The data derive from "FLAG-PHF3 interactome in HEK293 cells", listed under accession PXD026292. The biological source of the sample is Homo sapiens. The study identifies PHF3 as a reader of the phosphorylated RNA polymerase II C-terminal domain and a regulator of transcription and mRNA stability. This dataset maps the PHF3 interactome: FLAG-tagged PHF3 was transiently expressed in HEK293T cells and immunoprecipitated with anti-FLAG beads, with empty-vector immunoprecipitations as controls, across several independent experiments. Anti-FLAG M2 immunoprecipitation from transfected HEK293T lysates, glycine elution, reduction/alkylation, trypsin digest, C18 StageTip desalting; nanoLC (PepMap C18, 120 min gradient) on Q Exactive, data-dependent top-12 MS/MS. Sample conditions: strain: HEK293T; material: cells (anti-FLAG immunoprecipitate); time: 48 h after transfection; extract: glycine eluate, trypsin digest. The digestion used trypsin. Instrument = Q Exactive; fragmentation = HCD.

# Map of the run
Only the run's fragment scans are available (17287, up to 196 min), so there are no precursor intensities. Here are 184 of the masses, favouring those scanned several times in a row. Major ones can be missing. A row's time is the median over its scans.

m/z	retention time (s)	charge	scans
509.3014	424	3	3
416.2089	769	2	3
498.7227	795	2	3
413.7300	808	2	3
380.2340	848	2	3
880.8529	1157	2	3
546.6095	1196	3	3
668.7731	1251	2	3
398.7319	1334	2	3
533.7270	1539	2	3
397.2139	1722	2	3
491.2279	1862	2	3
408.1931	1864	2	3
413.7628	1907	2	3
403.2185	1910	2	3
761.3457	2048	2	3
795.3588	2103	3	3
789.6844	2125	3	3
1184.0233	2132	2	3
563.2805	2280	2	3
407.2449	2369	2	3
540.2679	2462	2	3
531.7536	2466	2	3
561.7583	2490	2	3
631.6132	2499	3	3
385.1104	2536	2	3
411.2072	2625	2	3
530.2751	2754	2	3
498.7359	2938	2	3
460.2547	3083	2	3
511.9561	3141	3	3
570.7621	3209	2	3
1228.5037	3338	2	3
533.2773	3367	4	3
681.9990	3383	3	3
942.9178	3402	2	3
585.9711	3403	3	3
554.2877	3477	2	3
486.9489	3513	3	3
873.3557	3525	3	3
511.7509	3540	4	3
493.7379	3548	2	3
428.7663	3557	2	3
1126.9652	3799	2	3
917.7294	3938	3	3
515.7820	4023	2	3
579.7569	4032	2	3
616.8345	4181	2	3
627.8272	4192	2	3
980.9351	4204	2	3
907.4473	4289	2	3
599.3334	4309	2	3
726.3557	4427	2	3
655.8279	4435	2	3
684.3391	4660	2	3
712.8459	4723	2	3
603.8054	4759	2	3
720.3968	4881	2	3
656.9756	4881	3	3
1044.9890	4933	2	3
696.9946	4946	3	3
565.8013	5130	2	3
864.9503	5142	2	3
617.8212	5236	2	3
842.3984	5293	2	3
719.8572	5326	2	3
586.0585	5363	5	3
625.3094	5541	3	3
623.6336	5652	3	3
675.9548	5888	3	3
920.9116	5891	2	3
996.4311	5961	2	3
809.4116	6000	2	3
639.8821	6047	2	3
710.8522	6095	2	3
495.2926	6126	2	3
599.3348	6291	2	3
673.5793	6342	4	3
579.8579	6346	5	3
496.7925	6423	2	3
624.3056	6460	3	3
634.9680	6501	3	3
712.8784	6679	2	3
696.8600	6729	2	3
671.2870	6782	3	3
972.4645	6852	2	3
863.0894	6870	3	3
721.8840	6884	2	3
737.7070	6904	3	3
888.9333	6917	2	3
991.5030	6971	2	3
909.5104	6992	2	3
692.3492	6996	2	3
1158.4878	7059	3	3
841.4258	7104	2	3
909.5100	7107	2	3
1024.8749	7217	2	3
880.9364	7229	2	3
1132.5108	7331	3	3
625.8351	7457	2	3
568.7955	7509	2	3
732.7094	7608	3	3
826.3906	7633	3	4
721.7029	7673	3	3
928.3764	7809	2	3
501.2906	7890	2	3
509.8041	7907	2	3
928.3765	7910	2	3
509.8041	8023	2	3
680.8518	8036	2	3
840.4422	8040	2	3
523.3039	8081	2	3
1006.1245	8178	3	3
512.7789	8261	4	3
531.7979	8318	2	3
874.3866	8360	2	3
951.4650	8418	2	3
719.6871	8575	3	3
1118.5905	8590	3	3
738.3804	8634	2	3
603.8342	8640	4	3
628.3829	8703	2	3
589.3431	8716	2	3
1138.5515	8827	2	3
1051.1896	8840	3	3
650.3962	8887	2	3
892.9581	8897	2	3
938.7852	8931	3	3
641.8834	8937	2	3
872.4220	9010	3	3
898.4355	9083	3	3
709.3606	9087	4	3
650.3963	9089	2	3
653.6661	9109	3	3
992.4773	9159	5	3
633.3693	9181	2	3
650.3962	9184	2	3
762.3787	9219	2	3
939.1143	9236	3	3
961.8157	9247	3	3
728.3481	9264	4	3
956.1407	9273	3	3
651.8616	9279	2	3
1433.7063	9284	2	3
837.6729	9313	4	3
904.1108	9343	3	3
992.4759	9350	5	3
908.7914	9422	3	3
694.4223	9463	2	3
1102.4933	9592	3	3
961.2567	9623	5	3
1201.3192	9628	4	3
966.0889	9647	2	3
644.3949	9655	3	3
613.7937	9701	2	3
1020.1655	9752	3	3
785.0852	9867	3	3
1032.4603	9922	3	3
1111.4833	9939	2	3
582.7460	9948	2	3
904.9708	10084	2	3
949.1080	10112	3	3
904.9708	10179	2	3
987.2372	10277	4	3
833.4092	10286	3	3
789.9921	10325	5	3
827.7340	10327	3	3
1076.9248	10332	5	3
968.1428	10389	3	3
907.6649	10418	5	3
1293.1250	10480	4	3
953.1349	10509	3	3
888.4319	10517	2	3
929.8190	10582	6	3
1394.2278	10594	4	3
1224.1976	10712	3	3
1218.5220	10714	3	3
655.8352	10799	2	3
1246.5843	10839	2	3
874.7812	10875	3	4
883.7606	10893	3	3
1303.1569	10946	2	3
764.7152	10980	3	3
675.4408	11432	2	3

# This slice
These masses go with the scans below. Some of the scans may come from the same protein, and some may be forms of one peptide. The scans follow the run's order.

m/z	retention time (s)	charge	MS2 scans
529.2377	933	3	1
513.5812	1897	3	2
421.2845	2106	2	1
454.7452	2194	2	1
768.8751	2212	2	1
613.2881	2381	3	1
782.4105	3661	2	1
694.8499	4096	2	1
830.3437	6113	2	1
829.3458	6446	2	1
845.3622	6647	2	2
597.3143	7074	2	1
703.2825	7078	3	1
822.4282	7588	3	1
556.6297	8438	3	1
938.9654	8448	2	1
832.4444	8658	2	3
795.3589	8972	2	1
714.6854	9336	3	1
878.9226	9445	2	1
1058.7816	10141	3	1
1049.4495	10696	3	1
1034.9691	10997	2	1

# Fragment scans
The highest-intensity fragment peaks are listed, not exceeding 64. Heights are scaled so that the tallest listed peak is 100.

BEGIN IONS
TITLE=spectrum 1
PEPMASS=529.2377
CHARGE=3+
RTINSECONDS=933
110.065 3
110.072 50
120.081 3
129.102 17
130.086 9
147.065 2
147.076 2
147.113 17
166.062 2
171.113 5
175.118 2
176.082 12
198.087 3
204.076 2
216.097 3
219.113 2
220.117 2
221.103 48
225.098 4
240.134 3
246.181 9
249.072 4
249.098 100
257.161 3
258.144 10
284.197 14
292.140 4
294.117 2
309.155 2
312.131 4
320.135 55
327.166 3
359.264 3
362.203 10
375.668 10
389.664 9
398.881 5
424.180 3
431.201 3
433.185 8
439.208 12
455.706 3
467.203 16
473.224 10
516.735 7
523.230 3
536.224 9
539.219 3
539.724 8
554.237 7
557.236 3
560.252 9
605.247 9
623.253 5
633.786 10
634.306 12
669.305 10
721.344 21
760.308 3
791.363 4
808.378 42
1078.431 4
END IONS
Fragment matches: [(147.113, "y1"), (362.203, "y3"), (634.306, "y6"), (721.344, "y7"), (808.378, "y8"), (473.224, "y9++"), (516.735, "y10++"), (560.252, "y11++"), (633.786, "y12++"), (669.305, "y13++"), (249.098, "b2"), (320.135, "b3"), (467.203, "b4"), (554.237, "b5"), (389.664, "b7++"), (433.185, "b8++"), (129.102, "y1-H2O"), (130.086, "y1-NH3"), (257.161, "y2-H2O"), (258.144, "y2-NH3"), (791.363, "y8-NH3"), (225.098, "b4-H2O++"), (536.224, "b5-H2O"), (623.253, "b6-H2O"), (312.131, "b6-H2O++"), (760.308, "b7-H2O"), (424.180, "b8-H2O++"), (1078.431, "b11-H2O"), (539.724, "b11-H2O++"), (221.103, "a2"), (292.140, "a3"), (439.208, "a4"), (523.230, "parent-H2O+++"), (198.087, "internal-SQ-H2O"), (216.097, "internal-SQ"), (219.113, "internal-AF"), (110.072, "H immonium"), (120.081, "F immonium")]
Assignment: (-17.03)-QHAFSSHSSGSQSQK
Confidence: confident
Runners-up: none
From: OTU domain-containing protein 4 (OTUD4, Q01804)

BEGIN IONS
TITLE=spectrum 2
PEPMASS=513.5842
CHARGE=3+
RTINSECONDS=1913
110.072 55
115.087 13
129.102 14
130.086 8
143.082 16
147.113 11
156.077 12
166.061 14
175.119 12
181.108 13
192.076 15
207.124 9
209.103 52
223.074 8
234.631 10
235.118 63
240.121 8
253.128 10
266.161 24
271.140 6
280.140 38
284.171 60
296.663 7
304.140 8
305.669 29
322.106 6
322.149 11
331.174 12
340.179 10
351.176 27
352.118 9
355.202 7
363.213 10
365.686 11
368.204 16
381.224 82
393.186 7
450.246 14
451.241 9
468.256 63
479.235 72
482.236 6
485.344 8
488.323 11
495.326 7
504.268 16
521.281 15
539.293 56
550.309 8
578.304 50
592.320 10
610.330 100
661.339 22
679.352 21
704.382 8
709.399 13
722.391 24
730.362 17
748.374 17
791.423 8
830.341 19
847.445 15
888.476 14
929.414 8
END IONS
Fragment matches: [(147.113, "y1"), (284.171, "y2"), (381.224, "y3"), (468.256, "y4"), (234.631, "y4++"), (539.293, "y5"), (610.330, "y6"), (305.669, "y6++"), (709.399, "y7"), (355.202, "y7++"), (209.103, "b2"), (280.140, "b3"), (351.176, "b4"), (479.235, "b5"), (240.121, "b5++"), (578.304, "b6"), (679.352, "b7"), (340.179, "b7++"), (830.341, "b8"), (929.414, "b9"), (129.102, "y1-H2O"), (130.086, "y1-NH3"), (266.161, "y2-H2O"), (363.213, "y3-H2O"), (450.246, "y4-H2O"), (521.281, "y5-H2O"), (592.320, "y6-H2O"), (296.663, "y6-H2O++"), (661.339, "b7-H2O"), (331.174, "b7-H2O++"), (181.108, "a2"), (451.241, "a5"), (550.309, "a6"), (115.087, "internal-AA-CO"), (143.082, "internal-AA"), (207.124, "internal-PH-CO"), (235.118, "internal-PH"), (271.140, "internal-AAQ"), (304.140, "internal-SPH-H2O"), (322.106, "internal-C(+47.98)VA"), (322.149, "internal-SPH"), (352.118, "internal-VTC(+47.98)"), (393.186, "internal-ASPH"), (110.072, "H immonium")]
Assignment: AHAAQVTC(+47.98)VAASPHK
Confidence: fairly confident
Runners-up: none
From: Methylosome protein WDR77 (WDR77, Q9BQA1)

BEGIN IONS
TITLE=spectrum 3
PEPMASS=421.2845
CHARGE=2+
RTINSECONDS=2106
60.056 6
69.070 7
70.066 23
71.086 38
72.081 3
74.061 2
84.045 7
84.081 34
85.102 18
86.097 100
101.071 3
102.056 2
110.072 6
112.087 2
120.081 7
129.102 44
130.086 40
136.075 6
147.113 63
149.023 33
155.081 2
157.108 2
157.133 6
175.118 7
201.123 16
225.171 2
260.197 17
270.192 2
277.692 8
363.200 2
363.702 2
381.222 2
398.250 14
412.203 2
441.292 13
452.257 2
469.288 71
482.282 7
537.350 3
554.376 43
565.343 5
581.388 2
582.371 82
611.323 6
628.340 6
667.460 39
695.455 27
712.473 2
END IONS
Fragment matches: [(147.113, "y1"), (260.197, "y2"), (270.192, "b2"), (398.250, "b3"), (469.288, "b4"), (582.371, "b5"), (695.455, "b6"), (129.102, "y1-H2O"), (130.086, "y1-NH3"), (381.222, "b3-NH3"), (452.257, "b4-NH3"), (565.343, "b5-NH3"), (441.292, "a4"), (554.376, "a5"), (667.460, "a6"), (84.045, "Q-NH3 immonium"), (84.081, "K-NH3 immonium"), (86.097, "L/I immonium"), (101.071, "Q immonium"), (112.087, "R-NH3 immonium")]
Assignment: RLQAIIK
Confidence: confident
Runners-up: none
From: Reticulocalbin-2 (RCN2, Q14257) (or a close relative)

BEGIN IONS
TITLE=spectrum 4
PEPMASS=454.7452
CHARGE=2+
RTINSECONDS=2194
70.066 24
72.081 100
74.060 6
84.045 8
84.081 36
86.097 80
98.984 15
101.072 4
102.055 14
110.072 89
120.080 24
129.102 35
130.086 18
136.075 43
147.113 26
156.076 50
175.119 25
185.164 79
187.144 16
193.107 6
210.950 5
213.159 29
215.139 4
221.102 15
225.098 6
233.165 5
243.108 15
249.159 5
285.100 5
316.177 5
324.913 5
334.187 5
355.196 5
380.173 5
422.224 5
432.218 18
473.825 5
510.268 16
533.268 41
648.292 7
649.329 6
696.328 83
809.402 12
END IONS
Fragment matches: [(175.119, "y1"), (432.218, "y4"), (533.268, "y5"), (696.328, "y6"), (809.402, "y7"), (213.159, "b2"), (185.164, "a2"), (72.081, "V immonium"), (74.060, "T immonium"), (84.045, "E-H2O immonium"), (86.097, "L/I immonium"), (102.055, "E immonium"), (136.075, "Y immonium")]
Assignment: VLYTGAER
Confidence: confident
Runners-up: none
From: Microprocessor complex subunit DGCR8 (DGCR8, Q8WYQ5)

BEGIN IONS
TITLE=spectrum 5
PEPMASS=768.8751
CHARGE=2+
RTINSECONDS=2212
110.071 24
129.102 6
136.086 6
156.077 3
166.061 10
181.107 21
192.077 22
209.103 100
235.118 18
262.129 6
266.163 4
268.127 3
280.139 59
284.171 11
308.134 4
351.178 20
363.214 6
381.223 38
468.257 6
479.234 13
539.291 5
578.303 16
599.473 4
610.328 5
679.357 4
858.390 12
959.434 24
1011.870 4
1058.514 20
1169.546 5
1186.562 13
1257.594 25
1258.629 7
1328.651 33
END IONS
Relative to scan 2, this peptide measures about 2.00 Da lighter. Recurring here: that scan's b5, b6, b7, y2, y3, y4, y5 and y6.
Fragment matches: [(284.171, "y2"), (381.223, "y3"), (468.257, "y4"), (539.291, "y5"), (610.328, "y6"), (858.390, "y8"), (959.434, "y9"), (1058.514, "y10"), (1186.562, "y11"), (1257.594, "y12"), (1328.651, "y13"), (209.103, "b2"), (280.139, "b3"), (351.178, "b4"), (479.234, "b5"), (578.303, "b6"), (679.357, "b7"), (129.102, "y1-H2O"), (363.214, "y3-H2O"), (1169.546, "y11-NH3"), (262.129, "b3-H2O"), (181.107, "a2"), (235.118, "internal-PH"), (110.071, "H immonium")]
Assignment: AHAAQVTC(+45.99)VAASPHK
Confidence: confident
Runners-up: none
From: Methylosome protein WDR77 (WDR77, Q9BQA1)

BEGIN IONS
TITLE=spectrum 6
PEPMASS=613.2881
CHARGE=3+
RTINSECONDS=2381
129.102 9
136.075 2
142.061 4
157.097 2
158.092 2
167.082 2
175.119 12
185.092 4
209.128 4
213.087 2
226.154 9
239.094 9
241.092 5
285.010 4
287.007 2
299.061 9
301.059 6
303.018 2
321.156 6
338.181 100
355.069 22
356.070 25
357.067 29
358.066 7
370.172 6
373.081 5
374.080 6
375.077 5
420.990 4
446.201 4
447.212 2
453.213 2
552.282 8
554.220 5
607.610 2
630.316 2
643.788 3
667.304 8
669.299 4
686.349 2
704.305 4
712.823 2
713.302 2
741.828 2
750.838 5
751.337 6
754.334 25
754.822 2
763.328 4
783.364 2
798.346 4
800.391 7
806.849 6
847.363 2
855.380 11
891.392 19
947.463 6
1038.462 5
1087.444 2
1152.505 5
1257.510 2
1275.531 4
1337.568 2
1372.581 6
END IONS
Fragment matches: [(175.119, "y1"), (338.181, "y2"), (453.213, "y3"), (552.282, "y4"), (667.304, "y5"), (754.334, "y6"), (891.392, "y7"), (446.201, "y7++"), (1038.462, "y8"), (1152.505, "y9"), (1337.568, "y11"), (669.299, "y11++"), (712.823, "y12++"), (763.328, "y13++"), (806.849, "y14++"), (855.380, "y15++"), (226.154, "b2"), (157.097, "b3++"), (686.349, "b7"), (800.391, "b8"), (947.463, "b9"), (643.788, "b12++"), (750.838, "b14++"), (158.092, "y1-NH3"), (321.156, "y2-NH3"), (704.305, "y12-NH3++"), (754.822, "y13-NH3++"), (798.346, "y14-NH3++"), (209.128, "b2-NH3"), (783.364, "b8-NH3"), (741.828, "b14-H2O++"), (607.610, "parent-NH3+++"), (167.082, "internal-PS-H2O"), (185.092, "internal-PS"), (136.075, "Y immonium"), (751.337, "b14++ isotope")]
Assignment: KPSTSGQNFHSDVDYR
Confidence: confident
Runners-up: none
From: OTU domain-containing protein 4 (OTUD4, Q01804)

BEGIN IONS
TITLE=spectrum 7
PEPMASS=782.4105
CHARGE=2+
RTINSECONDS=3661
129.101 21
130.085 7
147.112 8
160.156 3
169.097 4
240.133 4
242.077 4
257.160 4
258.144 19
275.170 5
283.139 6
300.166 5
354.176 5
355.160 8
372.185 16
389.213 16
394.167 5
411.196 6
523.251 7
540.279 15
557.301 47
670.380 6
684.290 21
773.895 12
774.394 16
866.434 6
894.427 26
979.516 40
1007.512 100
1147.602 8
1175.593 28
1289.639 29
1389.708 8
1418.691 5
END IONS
Fragment matches: [(147.112, "y1"), (275.170, "y2"), (389.213, "y3"), (557.301, "y5"), (670.380, "y6"), (684.290, "b6"), (894.427, "b8"), (1007.512, "b9"), (1175.593, "b11"), (1289.639, "b12"), (129.101, "y1-H2O"), (130.085, "y1-NH3"), (257.160, "y2-H2O"), (258.144, "y2-NH3"), (372.185, "y3-NH3"), (540.279, "y5-NH3"), (866.434, "a8"), (979.516, "a9"), (1147.602, "a11"), (773.895, "parent-NH3++"), (169.097, "internal-PA"), (283.139, "internal-PAN"), (411.196, "internal-PANQ"), (774.394, "parent-NH3++ isotope")]
Assignment: (-17.03)-QAESERPILPANQK
Confidence: fairly confident
Runners-up: none
From: Microprocessor complex subunit DGCR8 (DGCR8, Q8WYQ5)

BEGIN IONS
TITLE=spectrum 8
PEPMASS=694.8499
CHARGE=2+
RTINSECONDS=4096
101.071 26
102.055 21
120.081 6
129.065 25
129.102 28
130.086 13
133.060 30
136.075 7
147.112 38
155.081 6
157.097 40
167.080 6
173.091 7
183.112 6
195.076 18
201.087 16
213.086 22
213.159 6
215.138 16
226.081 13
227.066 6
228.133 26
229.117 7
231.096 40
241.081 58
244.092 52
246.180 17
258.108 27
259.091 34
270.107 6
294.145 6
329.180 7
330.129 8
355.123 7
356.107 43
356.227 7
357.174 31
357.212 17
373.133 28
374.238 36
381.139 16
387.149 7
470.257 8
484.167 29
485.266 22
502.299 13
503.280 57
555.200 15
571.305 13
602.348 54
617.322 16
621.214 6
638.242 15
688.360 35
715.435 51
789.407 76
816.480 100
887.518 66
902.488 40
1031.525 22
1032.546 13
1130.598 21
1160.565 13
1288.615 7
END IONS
Fragment matches: [(147.112, "y1"), (246.180, "y2"), (374.238, "y3"), (503.280, "y4"), (602.348, "y5"), (715.435, "y6"), (816.480, "y7"), (887.518, "y8"), (1130.598, "y10"), (259.091, "b2"), (129.102, "y1-H2O"), (130.086, "y1-NH3"), (356.227, "y3-H2O"), (357.212, "y3-NH3"), (485.266, "y4-H2O"), (241.081, "b2-H2O"), (356.107, "b3-H2O"), (484.167, "b4-H2O"), (555.200, "b5-H2O"), (102.055, "a1"), (231.096, "a2"), (155.081, "internal-AT-H2O"), (173.091, "internal-AT"), (213.159, "internal-LV"), (215.138, "internal-TL"), (228.133, "internal-QV"), (229.117, "internal-VE"), (244.092, "internal-DQ"), (258.108, "internal-EQ"), (355.123, "internal-EDQ-H2O"), (357.174, "internal-VEQ"), (373.133, "internal-EDQ"), (470.257, "internal-LVEQ"), (101.071, "Q immonium")]
Assignment: EEDQATLVEQVK
Confidence: confident
Runners-up: none
From: Serine/Arginine-related protein 53 (RSRC1, Q96IZ7)

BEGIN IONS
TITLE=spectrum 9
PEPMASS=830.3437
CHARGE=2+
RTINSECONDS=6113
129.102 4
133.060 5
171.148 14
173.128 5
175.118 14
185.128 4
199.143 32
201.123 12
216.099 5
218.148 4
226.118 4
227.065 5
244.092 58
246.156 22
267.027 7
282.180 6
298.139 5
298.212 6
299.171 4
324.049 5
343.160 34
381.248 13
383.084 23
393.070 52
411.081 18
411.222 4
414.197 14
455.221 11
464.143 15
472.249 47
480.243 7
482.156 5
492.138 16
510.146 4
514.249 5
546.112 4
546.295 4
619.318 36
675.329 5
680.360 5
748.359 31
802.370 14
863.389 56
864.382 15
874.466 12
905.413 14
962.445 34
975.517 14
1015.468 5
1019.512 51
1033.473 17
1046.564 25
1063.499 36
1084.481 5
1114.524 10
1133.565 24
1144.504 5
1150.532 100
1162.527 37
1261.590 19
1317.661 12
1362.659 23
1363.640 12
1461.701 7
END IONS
Fragment matches: [(175.118, "y1"), (246.156, "y2"), (472.249, "y4"), (619.318, "y5"), (748.359, "y6"), (863.389, "y7"), (962.445, "y8"), (1063.499, "y9"), (1150.532, "y10"), (267.027, "b2"), (324.049, "b3"), (411.081, "b4"), (510.146, "b5"), (455.221, "y4-NH3"), (393.070, "b4-H2O"), (492.138, "b5-H2O"), (383.084, "a4"), (482.156, "a5"), (173.128, "internal-TV-CO"), (201.123, "internal-TV"), (298.139, "internal-PEA")]
Assignment: DC(+47.98)GSVSTVDEFPEAR
Confidence: fairly confident
Runners-up: none
From: OTU domain-containing protein 4 (OTUD4, Q01804)

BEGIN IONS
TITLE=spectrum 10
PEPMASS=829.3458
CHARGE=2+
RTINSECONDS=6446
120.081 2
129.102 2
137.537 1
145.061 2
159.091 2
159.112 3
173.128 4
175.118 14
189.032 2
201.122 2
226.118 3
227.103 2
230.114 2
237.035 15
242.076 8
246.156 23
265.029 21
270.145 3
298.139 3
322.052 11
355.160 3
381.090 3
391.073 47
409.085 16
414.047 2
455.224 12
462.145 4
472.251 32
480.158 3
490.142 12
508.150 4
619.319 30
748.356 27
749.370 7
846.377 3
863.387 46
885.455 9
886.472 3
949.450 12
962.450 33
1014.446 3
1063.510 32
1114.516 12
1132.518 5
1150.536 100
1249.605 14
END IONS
Against scan 9, this peptide measures about 2.00 Da lighter. The peaks in common include scan 9's y2, y4, y5, y6, y7, y8, y9 and y10. Shifted by that mass: scan 9's b2 to 265.029, b3 to 322.052, b4 to 409.085, b5 to 508.150.
Fragment matches: [(175.118, "y1"), (246.156, "y2"), (472.251, "y4"), (619.319, "y5"), (748.356, "y6"), (863.387, "y7"), (962.450, "y8"), (1063.510, "y9"), (1150.536, "y10"), (1249.605, "y11"), (265.029, "b2"), (322.052, "b3"), (409.085, "b4"), (508.150, "b5"), (455.224, "y4-NH3"), (1132.518, "y10-H2O"), (391.073, "b4-H2O"), (490.142, "b5-H2O"), (237.035, "a2"), (381.090, "a4"), (480.158, "a5"), (145.061, "internal-GS"), (173.128, "internal-TV-CO"), (201.122, "internal-TV"), (227.103, "internal-PE"), (298.139, "internal-PEA"), (120.081, "F immonium")]
Assignment: DC(+45.99)GSVSTVDEFPEAR
Confidence: confident
Runners-up: none
From: OTU domain-containing protein 4 (OTUD4, Q01804)

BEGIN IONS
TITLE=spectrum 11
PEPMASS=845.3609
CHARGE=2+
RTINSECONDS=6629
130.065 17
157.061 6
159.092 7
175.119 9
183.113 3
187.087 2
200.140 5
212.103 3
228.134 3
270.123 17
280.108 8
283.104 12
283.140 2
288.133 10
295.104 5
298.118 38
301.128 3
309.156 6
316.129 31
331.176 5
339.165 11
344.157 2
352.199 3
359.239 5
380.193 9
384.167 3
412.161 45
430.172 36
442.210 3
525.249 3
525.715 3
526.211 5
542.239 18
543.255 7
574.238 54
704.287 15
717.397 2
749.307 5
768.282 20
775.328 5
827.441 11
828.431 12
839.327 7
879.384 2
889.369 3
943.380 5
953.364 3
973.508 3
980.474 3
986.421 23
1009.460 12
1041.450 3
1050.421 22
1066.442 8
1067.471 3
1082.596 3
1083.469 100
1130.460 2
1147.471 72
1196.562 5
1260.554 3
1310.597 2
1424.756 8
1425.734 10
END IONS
Fragment matches: [(175.119, "y1"), (768.282, "y6"), (839.327, "y7"), (953.364, "y8"), (1050.421, "y9"), (525.715, "y9++"), (1147.471, "y10"), (574.238, "y10++"), (1260.554, "y11"), (316.129, "b2"), (430.172, "b3"), (543.255, "b4"), (704.287, "y6-CH4SO"), (775.328, "y7-CH4SO"), (889.369, "y8-CH4SO"), (986.421, "y9-CH4SO"), (1083.469, "y10-CH4SO"), (542.239, "y10-CH4SO++"), (1196.562, "y11-CH4SO"), (1310.597, "y12-CH4SO"), (298.118, "b2-H2O"), (412.161, "b3-H2O"), (525.249, "b4-H2O"), (288.133, "a2"), (200.140, "internal-NL-CO"), (212.103, "internal-PN"), (228.134, "internal-NL"), (283.140, "internal-PNA"), (301.128, "internal-WN"), (309.156, "internal-PPN"), (380.193, "internal-PPNA"), (159.092, "W immonium")]
Assignment: EWNLPPNAPAC(+45.99)M(+15.99)ER
Confidence: confident
Runners-up: none
From: Methylosome protein WDR77 (WDR77, Q9BQA1)

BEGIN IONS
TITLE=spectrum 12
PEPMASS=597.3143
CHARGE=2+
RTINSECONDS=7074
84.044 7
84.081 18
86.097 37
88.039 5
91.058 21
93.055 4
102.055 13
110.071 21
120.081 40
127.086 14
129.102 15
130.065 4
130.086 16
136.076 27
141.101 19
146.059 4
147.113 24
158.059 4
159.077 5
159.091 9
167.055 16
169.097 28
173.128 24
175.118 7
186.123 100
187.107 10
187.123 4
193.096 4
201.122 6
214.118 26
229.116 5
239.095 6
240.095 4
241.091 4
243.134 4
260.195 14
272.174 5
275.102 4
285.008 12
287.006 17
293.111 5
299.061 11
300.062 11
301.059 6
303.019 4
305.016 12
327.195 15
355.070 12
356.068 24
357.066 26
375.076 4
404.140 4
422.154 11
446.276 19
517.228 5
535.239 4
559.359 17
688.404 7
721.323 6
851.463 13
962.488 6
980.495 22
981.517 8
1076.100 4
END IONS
Fragment matches: [(147.113, "y1"), (260.195, "y2"), (446.276, "y3"), (559.359, "y4"), (688.404, "y5"), (851.463, "y6"), (980.495, "y7"), (214.118, "b2"), (129.102, "y1-H2O"), (130.086, "y1-NH3"), (962.488, "y7-H2O"), (186.123, "a2"), (422.154, "internal-EYE"), (535.239, "internal-EYEI"), (84.044, "E-H2O immonium"), (84.081, "K-NH3 immonium"), (86.097, "L/I immonium"), (102.055, "E immonium"), (136.076, "Y immonium"), (159.091, "W immonium")]
Assignment: NVEYEIWLK
Confidence: confident
Runners-up: none
From: OTU domain-containing protein 4 (OTUD4, Q01804)

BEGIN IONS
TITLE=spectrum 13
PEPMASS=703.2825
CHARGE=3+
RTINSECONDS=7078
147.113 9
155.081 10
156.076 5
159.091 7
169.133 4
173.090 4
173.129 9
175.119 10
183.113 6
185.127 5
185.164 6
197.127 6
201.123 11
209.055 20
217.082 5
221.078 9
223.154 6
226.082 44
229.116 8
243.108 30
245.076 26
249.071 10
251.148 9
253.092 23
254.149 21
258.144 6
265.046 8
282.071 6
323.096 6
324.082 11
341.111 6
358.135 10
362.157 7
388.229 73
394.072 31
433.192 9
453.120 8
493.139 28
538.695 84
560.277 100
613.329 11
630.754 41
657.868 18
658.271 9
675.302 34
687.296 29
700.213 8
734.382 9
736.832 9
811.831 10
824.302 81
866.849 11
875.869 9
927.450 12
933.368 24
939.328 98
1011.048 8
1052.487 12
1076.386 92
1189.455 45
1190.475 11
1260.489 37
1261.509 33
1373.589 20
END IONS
Fragment matches: [(175.119, "y1"), (388.229, "y3"), (560.277, "y5"), (675.302, "y6"), (824.302, "y7"), (939.328, "y8"), (1076.386, "y9"), (538.695, "y9++"), (1189.455, "y10"), (1260.489, "y11"), (630.754, "y11++"), (1373.589, "y12"), (687.296, "y12++"), (736.832, "y13++"), (933.368, "y16++"), (243.108, "b2"), (358.135, "b3"), (658.271, "y6-NH3"), (866.849, "y15-H2O++"), (226.082, "b2-NH3"), (341.111, "b3-NH3"), (185.127, "internal-IA"), (217.082, "internal-DE-CO"), (221.078, "internal-C(+45.99)V-CO"), (223.154, "internal-LH-CO"), (245.076, "internal-DE"), (249.071, "internal-C(+45.99)V"), (251.148, "internal-LH"), (253.092, "internal-HD"), (362.157, "internal-C(+45.99)VI"), (394.072, "internal-DEC(+45.99)"), (433.192, "internal-C(+45.99)VIA"), (493.139, "internal-DEC(+45.99)V")]
Assignment: NQDEC(+45.99)VIALHDC(+45.99)N(+0.98)GDVNR
Confidence: confident
Runners-up: none
From: Ubiquitin-associated protein 2-like (UBAP2L, Q14157)

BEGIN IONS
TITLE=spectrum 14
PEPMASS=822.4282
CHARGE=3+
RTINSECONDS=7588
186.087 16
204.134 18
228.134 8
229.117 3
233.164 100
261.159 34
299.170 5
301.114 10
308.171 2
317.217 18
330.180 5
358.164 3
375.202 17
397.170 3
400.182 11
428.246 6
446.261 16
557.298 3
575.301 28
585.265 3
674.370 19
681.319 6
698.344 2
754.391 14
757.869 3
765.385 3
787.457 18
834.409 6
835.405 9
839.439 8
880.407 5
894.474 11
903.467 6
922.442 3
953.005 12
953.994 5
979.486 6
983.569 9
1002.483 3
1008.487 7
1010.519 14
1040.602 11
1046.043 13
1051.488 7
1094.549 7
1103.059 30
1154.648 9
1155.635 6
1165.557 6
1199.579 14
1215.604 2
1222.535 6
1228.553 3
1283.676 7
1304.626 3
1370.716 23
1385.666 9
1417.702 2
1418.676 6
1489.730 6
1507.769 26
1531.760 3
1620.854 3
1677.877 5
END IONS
Fragment matches: [(204.134, "y2"), (317.217, "y3"), (446.261, "y4"), (575.301, "y5"), (674.370, "y6"), (787.457, "y7"), (983.569, "y9"), (1040.602, "y10"), (1154.648, "y11"), (1283.676, "y12"), (1370.716, "y13"), (1507.769, "y14"), (754.391, "y14++"), (1620.854, "y15"), (1677.877, "y16"), (839.439, "y16++"), (903.467, "y17++"), (953.005, "y18++"), (1046.043, "y20++"), (1103.059, "y21++"), (261.159, "b2"), (375.202, "b3"), (1010.519, "b19++"), (428.246, "y4-H2O"), (557.298, "y5-H2O"), (894.474, "y17-H2O++"), (1094.549, "y21-NH3++"), (1165.557, "b11-NH3"), (233.164, "a2"), (186.087, "internal-NA"), (228.134, "internal-LN"), (229.117, "internal-VE"), (299.170, "internal-LNA"), (301.114, "internal-NAD"), (308.171, "internal-GIH"), (400.182, "internal-NADV")]
Assignment: FLNADVQGIHSENGPVLVEELGK
Confidence: confident
Runners-up: none
From: OTU domain-containing protein 4 (OTUD4, Q01804)

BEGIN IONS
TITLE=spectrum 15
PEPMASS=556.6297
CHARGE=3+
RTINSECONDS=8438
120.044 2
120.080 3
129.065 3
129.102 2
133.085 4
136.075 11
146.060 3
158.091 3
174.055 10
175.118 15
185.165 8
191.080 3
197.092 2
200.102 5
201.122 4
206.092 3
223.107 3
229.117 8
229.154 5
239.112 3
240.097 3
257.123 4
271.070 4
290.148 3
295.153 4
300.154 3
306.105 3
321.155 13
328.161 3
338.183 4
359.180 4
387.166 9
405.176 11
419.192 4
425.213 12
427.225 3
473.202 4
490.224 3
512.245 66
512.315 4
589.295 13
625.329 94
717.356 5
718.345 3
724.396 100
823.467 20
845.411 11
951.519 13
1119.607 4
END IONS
Fragment matches: [(175.118, "y1"), (338.183, "y2"), (425.213, "y3"), (512.245, "y4"), (625.329, "y5"), (724.396, "y6"), (823.467, "y7"), (951.519, "y8"), (290.148, "b2"), (405.176, "b3"), (589.295, "b5"), (717.356, "b6"), (845.411, "b7"), (158.091, "y1-NH3"), (321.155, "y2-NH3"), (387.166, "b3-H2O"), (200.102, "internal-AQ"), (201.122, "internal-LS"), (229.117, "internal-DL"), (257.123, "internal-QQ"), (300.154, "internal-DLA"), (306.105, "internal-W(+3.99)D"), (328.161, "internal-AQQ"), (419.192, "internal-W(+3.99)DL"), (427.225, "internal-AQQV"), (136.075, "Y immonium")]
Assignment: VW(+3.99)DLAQQVVLSSYR
Confidence: fairly confident
Runners-up: none
From: Methylosome protein WDR77 (WDR77, Q9BQA1)

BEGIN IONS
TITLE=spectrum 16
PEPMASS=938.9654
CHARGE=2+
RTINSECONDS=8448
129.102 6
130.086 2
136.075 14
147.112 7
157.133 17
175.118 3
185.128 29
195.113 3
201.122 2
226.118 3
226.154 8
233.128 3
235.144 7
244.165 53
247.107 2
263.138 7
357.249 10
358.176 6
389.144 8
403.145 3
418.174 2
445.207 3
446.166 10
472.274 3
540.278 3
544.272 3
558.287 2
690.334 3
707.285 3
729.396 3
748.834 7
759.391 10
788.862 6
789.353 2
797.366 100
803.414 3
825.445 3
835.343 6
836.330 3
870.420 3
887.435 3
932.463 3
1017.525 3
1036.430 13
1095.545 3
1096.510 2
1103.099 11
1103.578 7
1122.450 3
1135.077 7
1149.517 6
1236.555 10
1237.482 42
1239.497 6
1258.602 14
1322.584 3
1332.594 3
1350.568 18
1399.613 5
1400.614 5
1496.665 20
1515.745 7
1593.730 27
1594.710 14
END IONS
Fragment matches: [(147.112, "y1"), (244.165, "y2"), (357.249, "y3"), (472.274, "y4"), (759.391, "y7"), (887.435, "y8"), (1036.430, "y9"), (1149.517, "y10"), (1236.555, "y11"), (1399.613, "y12"), (1496.665, "y13"), (748.834, "y13++"), (1593.730, "y14"), (797.366, "y14++"), (185.128, "b2"), (129.102, "y1-H2O"), (130.086, "y1-NH3"), (226.154, "y2-H2O"), (870.420, "y8-NH3"), (788.862, "y14-NH3++"), (1258.602, "b12-H2O"), (157.133, "a2"), (195.113, "internal-PP"), (201.122, "internal-SL"), (358.176, "internal-PPY"), (403.145, "internal-TGED"), (445.207, "internal-PPYS"), (558.287, "internal-PPYSL"), (707.285, "internal-PPYSLC(+45.99)"), (136.075, "Y immonium"), (1400.614, "y12 isotope")]
Assignment: AIVPPYSLC(+45.99)QTGEDLPK
Confidence: confident
Runners-up: none
From: OTU domain-containing protein 4 (OTUD4, Q01804)

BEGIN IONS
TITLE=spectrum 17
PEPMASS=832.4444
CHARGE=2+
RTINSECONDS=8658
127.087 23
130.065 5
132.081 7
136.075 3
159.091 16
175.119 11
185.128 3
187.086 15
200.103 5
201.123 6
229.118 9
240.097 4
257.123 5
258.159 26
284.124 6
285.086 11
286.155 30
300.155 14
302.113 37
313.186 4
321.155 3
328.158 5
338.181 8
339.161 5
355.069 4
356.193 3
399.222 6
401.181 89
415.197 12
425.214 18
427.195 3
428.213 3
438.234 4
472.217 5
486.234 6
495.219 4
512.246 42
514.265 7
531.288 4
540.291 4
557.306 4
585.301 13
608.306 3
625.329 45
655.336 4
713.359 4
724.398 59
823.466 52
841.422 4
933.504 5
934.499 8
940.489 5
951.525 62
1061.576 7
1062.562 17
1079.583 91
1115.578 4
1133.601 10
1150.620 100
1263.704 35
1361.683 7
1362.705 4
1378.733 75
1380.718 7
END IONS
Compared with scan 15, this peptide measures about 3.99 Da lighter. Recurring here: that scan's y1, y2, y3, y4, y5, y6, y7 and y8. Moved by the same mass: that scan's b2 to 286.155, b3 to 401.181, b5 to 585.301, b6 to 713.359, b7 to 841.422.
Fragment matches: [(175.119, "y1"), (338.181, "y2"), (425.214, "y3"), (512.246, "y4"), (625.329, "y5"), (724.398, "y6"), (823.466, "y7"), (951.525, "y8"), (1079.583, "y9"), (540.291, "y9++"), (1150.620, "y10"), (1263.704, "y11"), (1378.733, "y12"), (286.155, "b2"), (401.181, "b3"), (514.265, "b4"), (585.301, "b5"), (713.359, "b6"), (841.422, "b7"), (940.489, "b8"), (321.155, "y2-NH3"), (495.219, "y4-NH3"), (608.306, "y5-NH3"), (934.499, "y8-NH3"), (1061.576, "y9-H2O"), (1062.562, "y9-NH3"), (531.288, "y9-H2O++"), (1133.601, "y10-NH3"), (258.159, "a2"), (557.306, "a5"), (185.128, "internal-LA"), (200.103, "internal-AQ"), (201.123, "internal-LS"), (229.118, "internal-DL"), (257.123, "internal-QQ"), (300.155, "internal-DLA"), (302.113, "internal-WD"), (313.186, "internal-LAQ"), (356.193, "internal-QQV"), (415.197, "internal-WDL"), (428.213, "internal-DLAQ"), (486.234, "internal-WDLA"), (136.075, "Y immonium"), (159.091, "W immonium")]
Assignment: VWDLAQQVVLSSYR
Confidence: confident
Runners-up: none
From: Methylosome protein WDR77 (WDR77, Q9BQA1)

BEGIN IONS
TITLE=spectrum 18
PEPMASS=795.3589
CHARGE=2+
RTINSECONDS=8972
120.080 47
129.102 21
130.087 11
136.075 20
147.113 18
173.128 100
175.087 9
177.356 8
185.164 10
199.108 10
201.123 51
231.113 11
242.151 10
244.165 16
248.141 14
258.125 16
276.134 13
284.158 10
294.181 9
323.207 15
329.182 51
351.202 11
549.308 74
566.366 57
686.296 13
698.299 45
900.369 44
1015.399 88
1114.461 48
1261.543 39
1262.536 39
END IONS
Fragment matches: [(147.113, "y1"), (294.181, "y2"), (351.202, "y3"), (549.308, "y5"), (698.299, "y6"), (900.369, "y7"), (1015.399, "y8"), (1114.461, "y9"), (1261.543, "y10"), (201.123, "b2"), (329.182, "b3"), (129.102, "y1-H2O"), (130.087, "y1-NH3"), (686.296, "y11-H2O++"), (173.128, "a2"), (199.108, "internal-PT"), (242.151, "internal-IQ"), (248.141, "internal-QF-CO"), (276.134, "internal-QF"), (120.080, "F immonium"), (1262.536, "y10 isotope")]
Assignment: SIQFVDW(+15.99)C(+45.99)PTGFK
Confidence: fairly confident
Runners-up: none
From: Tubulin alpha-1B chain (TUBA1B, P68363) (or a close relative)

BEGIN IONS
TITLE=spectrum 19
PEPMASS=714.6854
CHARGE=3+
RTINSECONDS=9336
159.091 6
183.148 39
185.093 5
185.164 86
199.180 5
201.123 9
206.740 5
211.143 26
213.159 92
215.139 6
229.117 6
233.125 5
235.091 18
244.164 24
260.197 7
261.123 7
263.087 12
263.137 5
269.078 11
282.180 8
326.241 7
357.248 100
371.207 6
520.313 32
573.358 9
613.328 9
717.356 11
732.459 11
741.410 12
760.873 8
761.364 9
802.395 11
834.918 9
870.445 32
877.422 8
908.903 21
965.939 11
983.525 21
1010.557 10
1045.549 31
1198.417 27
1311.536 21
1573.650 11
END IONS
Fragment matches: [(260.197, "y2"), (357.248, "y3"), (520.313, "y4"), (732.459, "y6"), (1010.557, "y8"), (717.356, "y12++"), (760.873, "y13++"), (908.903, "y15++"), (213.159, "b2"), (326.241, "b3"), (185.164, "a2"), (183.148, "internal-PI-CO"), (201.123, "internal-DI-CO"), (211.143, "internal-PI"), (229.117, "internal-DI"), (235.091, "internal-LC(+45.99)-CO"), (261.123, "internal-YP"), (263.087, "internal-LC(+45.99)"), (263.137, "internal-VY")]
Assignment: VLLC(+45.99)FSN(+0.98)GNHYDIVYPIK
Confidence: leaning
Runners-up: VLLC(+45.99)FSNGN(+0.98)HYDIVYPIK [doubtful]
The fragments leave the site open.
From: OTU domain-containing protein 4 (OTUD4, Q01804)

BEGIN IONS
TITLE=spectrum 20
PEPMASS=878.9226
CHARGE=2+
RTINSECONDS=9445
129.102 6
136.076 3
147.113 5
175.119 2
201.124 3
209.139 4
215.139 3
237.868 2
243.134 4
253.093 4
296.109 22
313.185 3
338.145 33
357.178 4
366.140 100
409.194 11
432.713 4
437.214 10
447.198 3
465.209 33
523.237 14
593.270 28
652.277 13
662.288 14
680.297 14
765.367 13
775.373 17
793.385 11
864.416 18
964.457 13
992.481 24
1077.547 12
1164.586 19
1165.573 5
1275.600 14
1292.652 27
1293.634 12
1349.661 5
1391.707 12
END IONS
Fragment matches: [(147.113, "y1"), (296.109, "y2"), (409.194, "y3"), (523.237, "y4"), (652.277, "y5"), (765.367, "y6"), (964.457, "y8"), (1077.547, "y9"), (1164.586, "y10"), (1292.652, "y11"), (1391.707, "y12"), (366.140, "b3"), (465.209, "b4"), (593.270, "b5"), (680.297, "b6"), (793.385, "b7"), (864.416, "b8"), (432.713, "b8++"), (992.481, "b9"), (129.102, "y1-H2O"), (1275.600, "y11-NH3"), (447.198, "b4-H2O"), (662.288, "b6-H2O"), (775.373, "b7-H2O"), (338.145, "a3"), (437.214, "a4"), (201.124, "internal-SL"), (215.139, "internal-LE-CO"), (243.134, "internal-LE"), (253.093, "internal-DH"), (313.185, "internal-LAQ"), (357.178, "internal-LEN")]
Assignment: (+42.01)-ADHVQSLAQLENLC(+45.99)K
Confidence: confident
Runners-up: none
From: Exportin-7 (XPO7, Q9UIA9)

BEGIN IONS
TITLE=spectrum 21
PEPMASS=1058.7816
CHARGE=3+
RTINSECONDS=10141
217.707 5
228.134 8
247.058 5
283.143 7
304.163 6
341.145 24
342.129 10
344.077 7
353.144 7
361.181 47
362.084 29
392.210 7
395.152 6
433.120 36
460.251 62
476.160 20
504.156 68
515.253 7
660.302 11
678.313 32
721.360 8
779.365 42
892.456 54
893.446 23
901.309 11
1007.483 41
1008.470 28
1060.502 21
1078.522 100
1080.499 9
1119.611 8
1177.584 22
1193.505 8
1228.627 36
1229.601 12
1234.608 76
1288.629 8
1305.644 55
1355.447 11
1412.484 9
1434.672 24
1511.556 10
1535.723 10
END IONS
Fragment matches: [(304.163, "y2"), (361.181, "y3"), (460.251, "y4"), (678.313, "y5"), (779.365, "y6"), (892.456, "y7"), (1007.483, "y8"), (1078.522, "y9"), (1177.584, "y10"), (1234.608, "y11"), (1305.644, "y12"), (1434.672, "y13"), (1535.723, "y14"), (362.084, "b3"), (433.120, "b4"), (504.156, "b5"), (901.309, "b9"), (1355.447, "b13"), (1412.484, "b14"), (1511.556, "b15"), (660.302, "y5-H2O"), (1060.502, "y9-H2O"), (1288.629, "y12-NH3"), (344.077, "b3-H2O"), (476.160, "a5"), (228.134, "internal-VQ"), (247.058, "internal-PC(+45.99)"), (341.145, "internal-PNE")]
Assignment: DPC(+45.99)AAPNEGFC(+45.99)SAGVQTEAGVADLTW(+31.99)VGER
Confidence: fairly confident
Runners-up: none
From: Methylosome protein WDR77 (WDR77, Q9BQA1)

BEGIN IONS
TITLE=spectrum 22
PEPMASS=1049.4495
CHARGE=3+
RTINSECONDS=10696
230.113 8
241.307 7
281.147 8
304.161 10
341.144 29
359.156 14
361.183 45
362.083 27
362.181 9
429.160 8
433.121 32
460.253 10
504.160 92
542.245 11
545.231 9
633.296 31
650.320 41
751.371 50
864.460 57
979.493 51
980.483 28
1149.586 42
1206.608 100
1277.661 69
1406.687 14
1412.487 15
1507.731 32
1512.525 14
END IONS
Compared with scan 21, the neutral mass is about 28.00 Da lighter. The peaks in common include scan 21's b3, b4, b5, b14, y2, y3 and y4. Moved by the same mass: scan 21's y5 to 650.320, y6 to 751.371, y7 to 864.460, y8 to 979.493, y10 to 1149.586.
Fragment matches: [(304.161, "y2"), (361.183, "y3"), (460.253, "y4"), (650.320, "y5"), (751.371, "y6"), (864.460, "y7"), (979.493, "y8"), (1149.586, "y10"), (1206.608, "y11"), (1277.661, "y12"), (1406.687, "y13"), (1507.731, "y14"), (362.083, "b3"), (433.121, "b4"), (504.160, "b5"), (1412.487, "b14"), (633.296, "y5-NH3"), (230.113, "internal-QT"), (341.144, "internal-PNE"), (359.156, "internal-QTE"), (545.231, "internal-PNEGF")]
Assignment: DPC(+45.99)AAPNEGFC(+45.99)SAGVQTEAGVADLTW(+3.99)VGER
Confidence: fairly confident
Runners-up: none
From: Methylosome protein WDR77 (WDR77, Q9BQA1)

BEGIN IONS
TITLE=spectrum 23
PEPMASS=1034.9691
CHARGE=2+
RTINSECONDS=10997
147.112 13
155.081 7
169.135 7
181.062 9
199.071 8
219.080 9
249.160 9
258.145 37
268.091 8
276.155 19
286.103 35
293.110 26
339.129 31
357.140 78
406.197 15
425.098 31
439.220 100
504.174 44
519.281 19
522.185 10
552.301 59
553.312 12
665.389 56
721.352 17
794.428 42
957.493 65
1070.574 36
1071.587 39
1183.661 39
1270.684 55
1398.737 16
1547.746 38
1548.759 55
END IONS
Fragment matches: [(147.112, "y1"), (276.155, "y2"), (439.220, "y3"), (552.301, "y4"), (665.389, "y5"), (794.428, "y6"), (957.493, "y7"), (1070.574, "y8"), (1183.661, "y9"), (1270.684, "y10"), (1398.737, "y11"), (1547.746, "y12"), (522.185, "b5"), (258.145, "y2-H2O"), (199.071, "b2-H2O"), (286.103, "b3-H2O"), (357.140, "b4-H2O"), (504.174, "b5-H2O"), (219.080, "internal-AM(+15.99)"), (293.110, "internal-YE"), (406.197, "internal-LYE"), (425.098, "internal-M(+15.99)C(+45.99)Q"), (519.281, "internal-LLYE"), (1071.587, "y8 isotope"), (1548.759, "y12 isotope")]
Assignment: ESSAM(+15.99)C(+45.99)QSLLYELLYEK
Confidence: confident
Runners-up: none
From: OTU domain-containing protein 4 (OTUD4, Q01804)

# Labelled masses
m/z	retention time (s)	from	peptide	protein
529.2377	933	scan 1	(-17.03)-QHAFSSHSSGSQSQK	OTUD4
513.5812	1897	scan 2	AHAAQVTC(+47.98)VAASPHK	WDR77
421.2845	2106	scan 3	RLQAIIK	RCN2 (or a close relative)
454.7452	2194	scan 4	VLYTGAER	DGCR8
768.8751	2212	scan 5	AHAAQVTC(+45.99)VAASPHK	WDR77
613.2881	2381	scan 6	KPSTSGQNFHSDVDYR	OTUD4
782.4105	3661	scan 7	(-17.03)-QAESERPILPANQK	DGCR8
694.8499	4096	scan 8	EEDQATLVEQVK	RSRC1
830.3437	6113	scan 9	DC(+47.98)GSVSTVDEFPEAR	OTUD4
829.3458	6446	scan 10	DC(+45.99)GSVSTVDEFPEAR	OTUD4
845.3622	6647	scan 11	EWNLPPNAPAC(+45.99)M(+15.99)ER	WDR77
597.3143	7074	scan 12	NVEYEIWLK	OTUD4
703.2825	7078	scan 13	NQDEC(+45.99)VIALHDC(+45.99)N(+0.98)GDVNR	UBAP2L
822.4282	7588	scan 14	FLNADVQGIHSENGPVLVEELGK	OTUD4
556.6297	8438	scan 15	VW(+3.99)DLAQQVVLSSYR	WDR77
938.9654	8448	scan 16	AIVPPYSLC(+45.99)QTGEDLPK	OTUD4
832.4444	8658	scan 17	VWDLAQQVVLSSYR	WDR77
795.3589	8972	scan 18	SIQFVDW(+15.99)C(+45.99)PTGFK	TUBA1B (or a close relative)
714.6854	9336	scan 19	VLLC(+45.99)FSN(+0.98)GNHYDIVYPIK (site uncertain)	OTUD4
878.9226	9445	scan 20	(+42.01)-ADHVQSLAQLENLC(+45.99)K	XPO7
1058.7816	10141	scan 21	DPC(+45.99)AAPNEGFC(+45.99)SAGVQTEAGVADLTW(+31.99)VGER	WDR77
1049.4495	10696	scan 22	DPC(+45.99)AAPNEGFC(+45.99)SAGVQTEAGVADLTW(+3.99)VGER	WDR77
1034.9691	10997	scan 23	ESSAM(+15.99)C(+45.99)QSLLYELLYEK	OTUD4

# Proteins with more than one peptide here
- Scans 1, 6, 9, 10, 12, 14, 16, 19 and 23: 8 peptides of OTU domain-containing protein 4 (OTUD4, Q01804). These scans cover residues 139-156, 159-175, 258-266, 300-322, 347-362, 389-403, 678-694 and 902-916 of its 1114 residues.
- Scans 2, 5, 11, 15, 17, 21 and 22: 4 peptides of Methylosome protein WDR77 (WDR77, Q9BQA1). These scans cover residues 16-29, 63-92 and 151-179 of its 342 residues.
- Scans 4 and 7: 2 peptides of Microprocessor complex subunit DGCR8 (DGCR8, Q8WYQ5). These scans cover residues 135-142 and 475-488 of its 773 residues.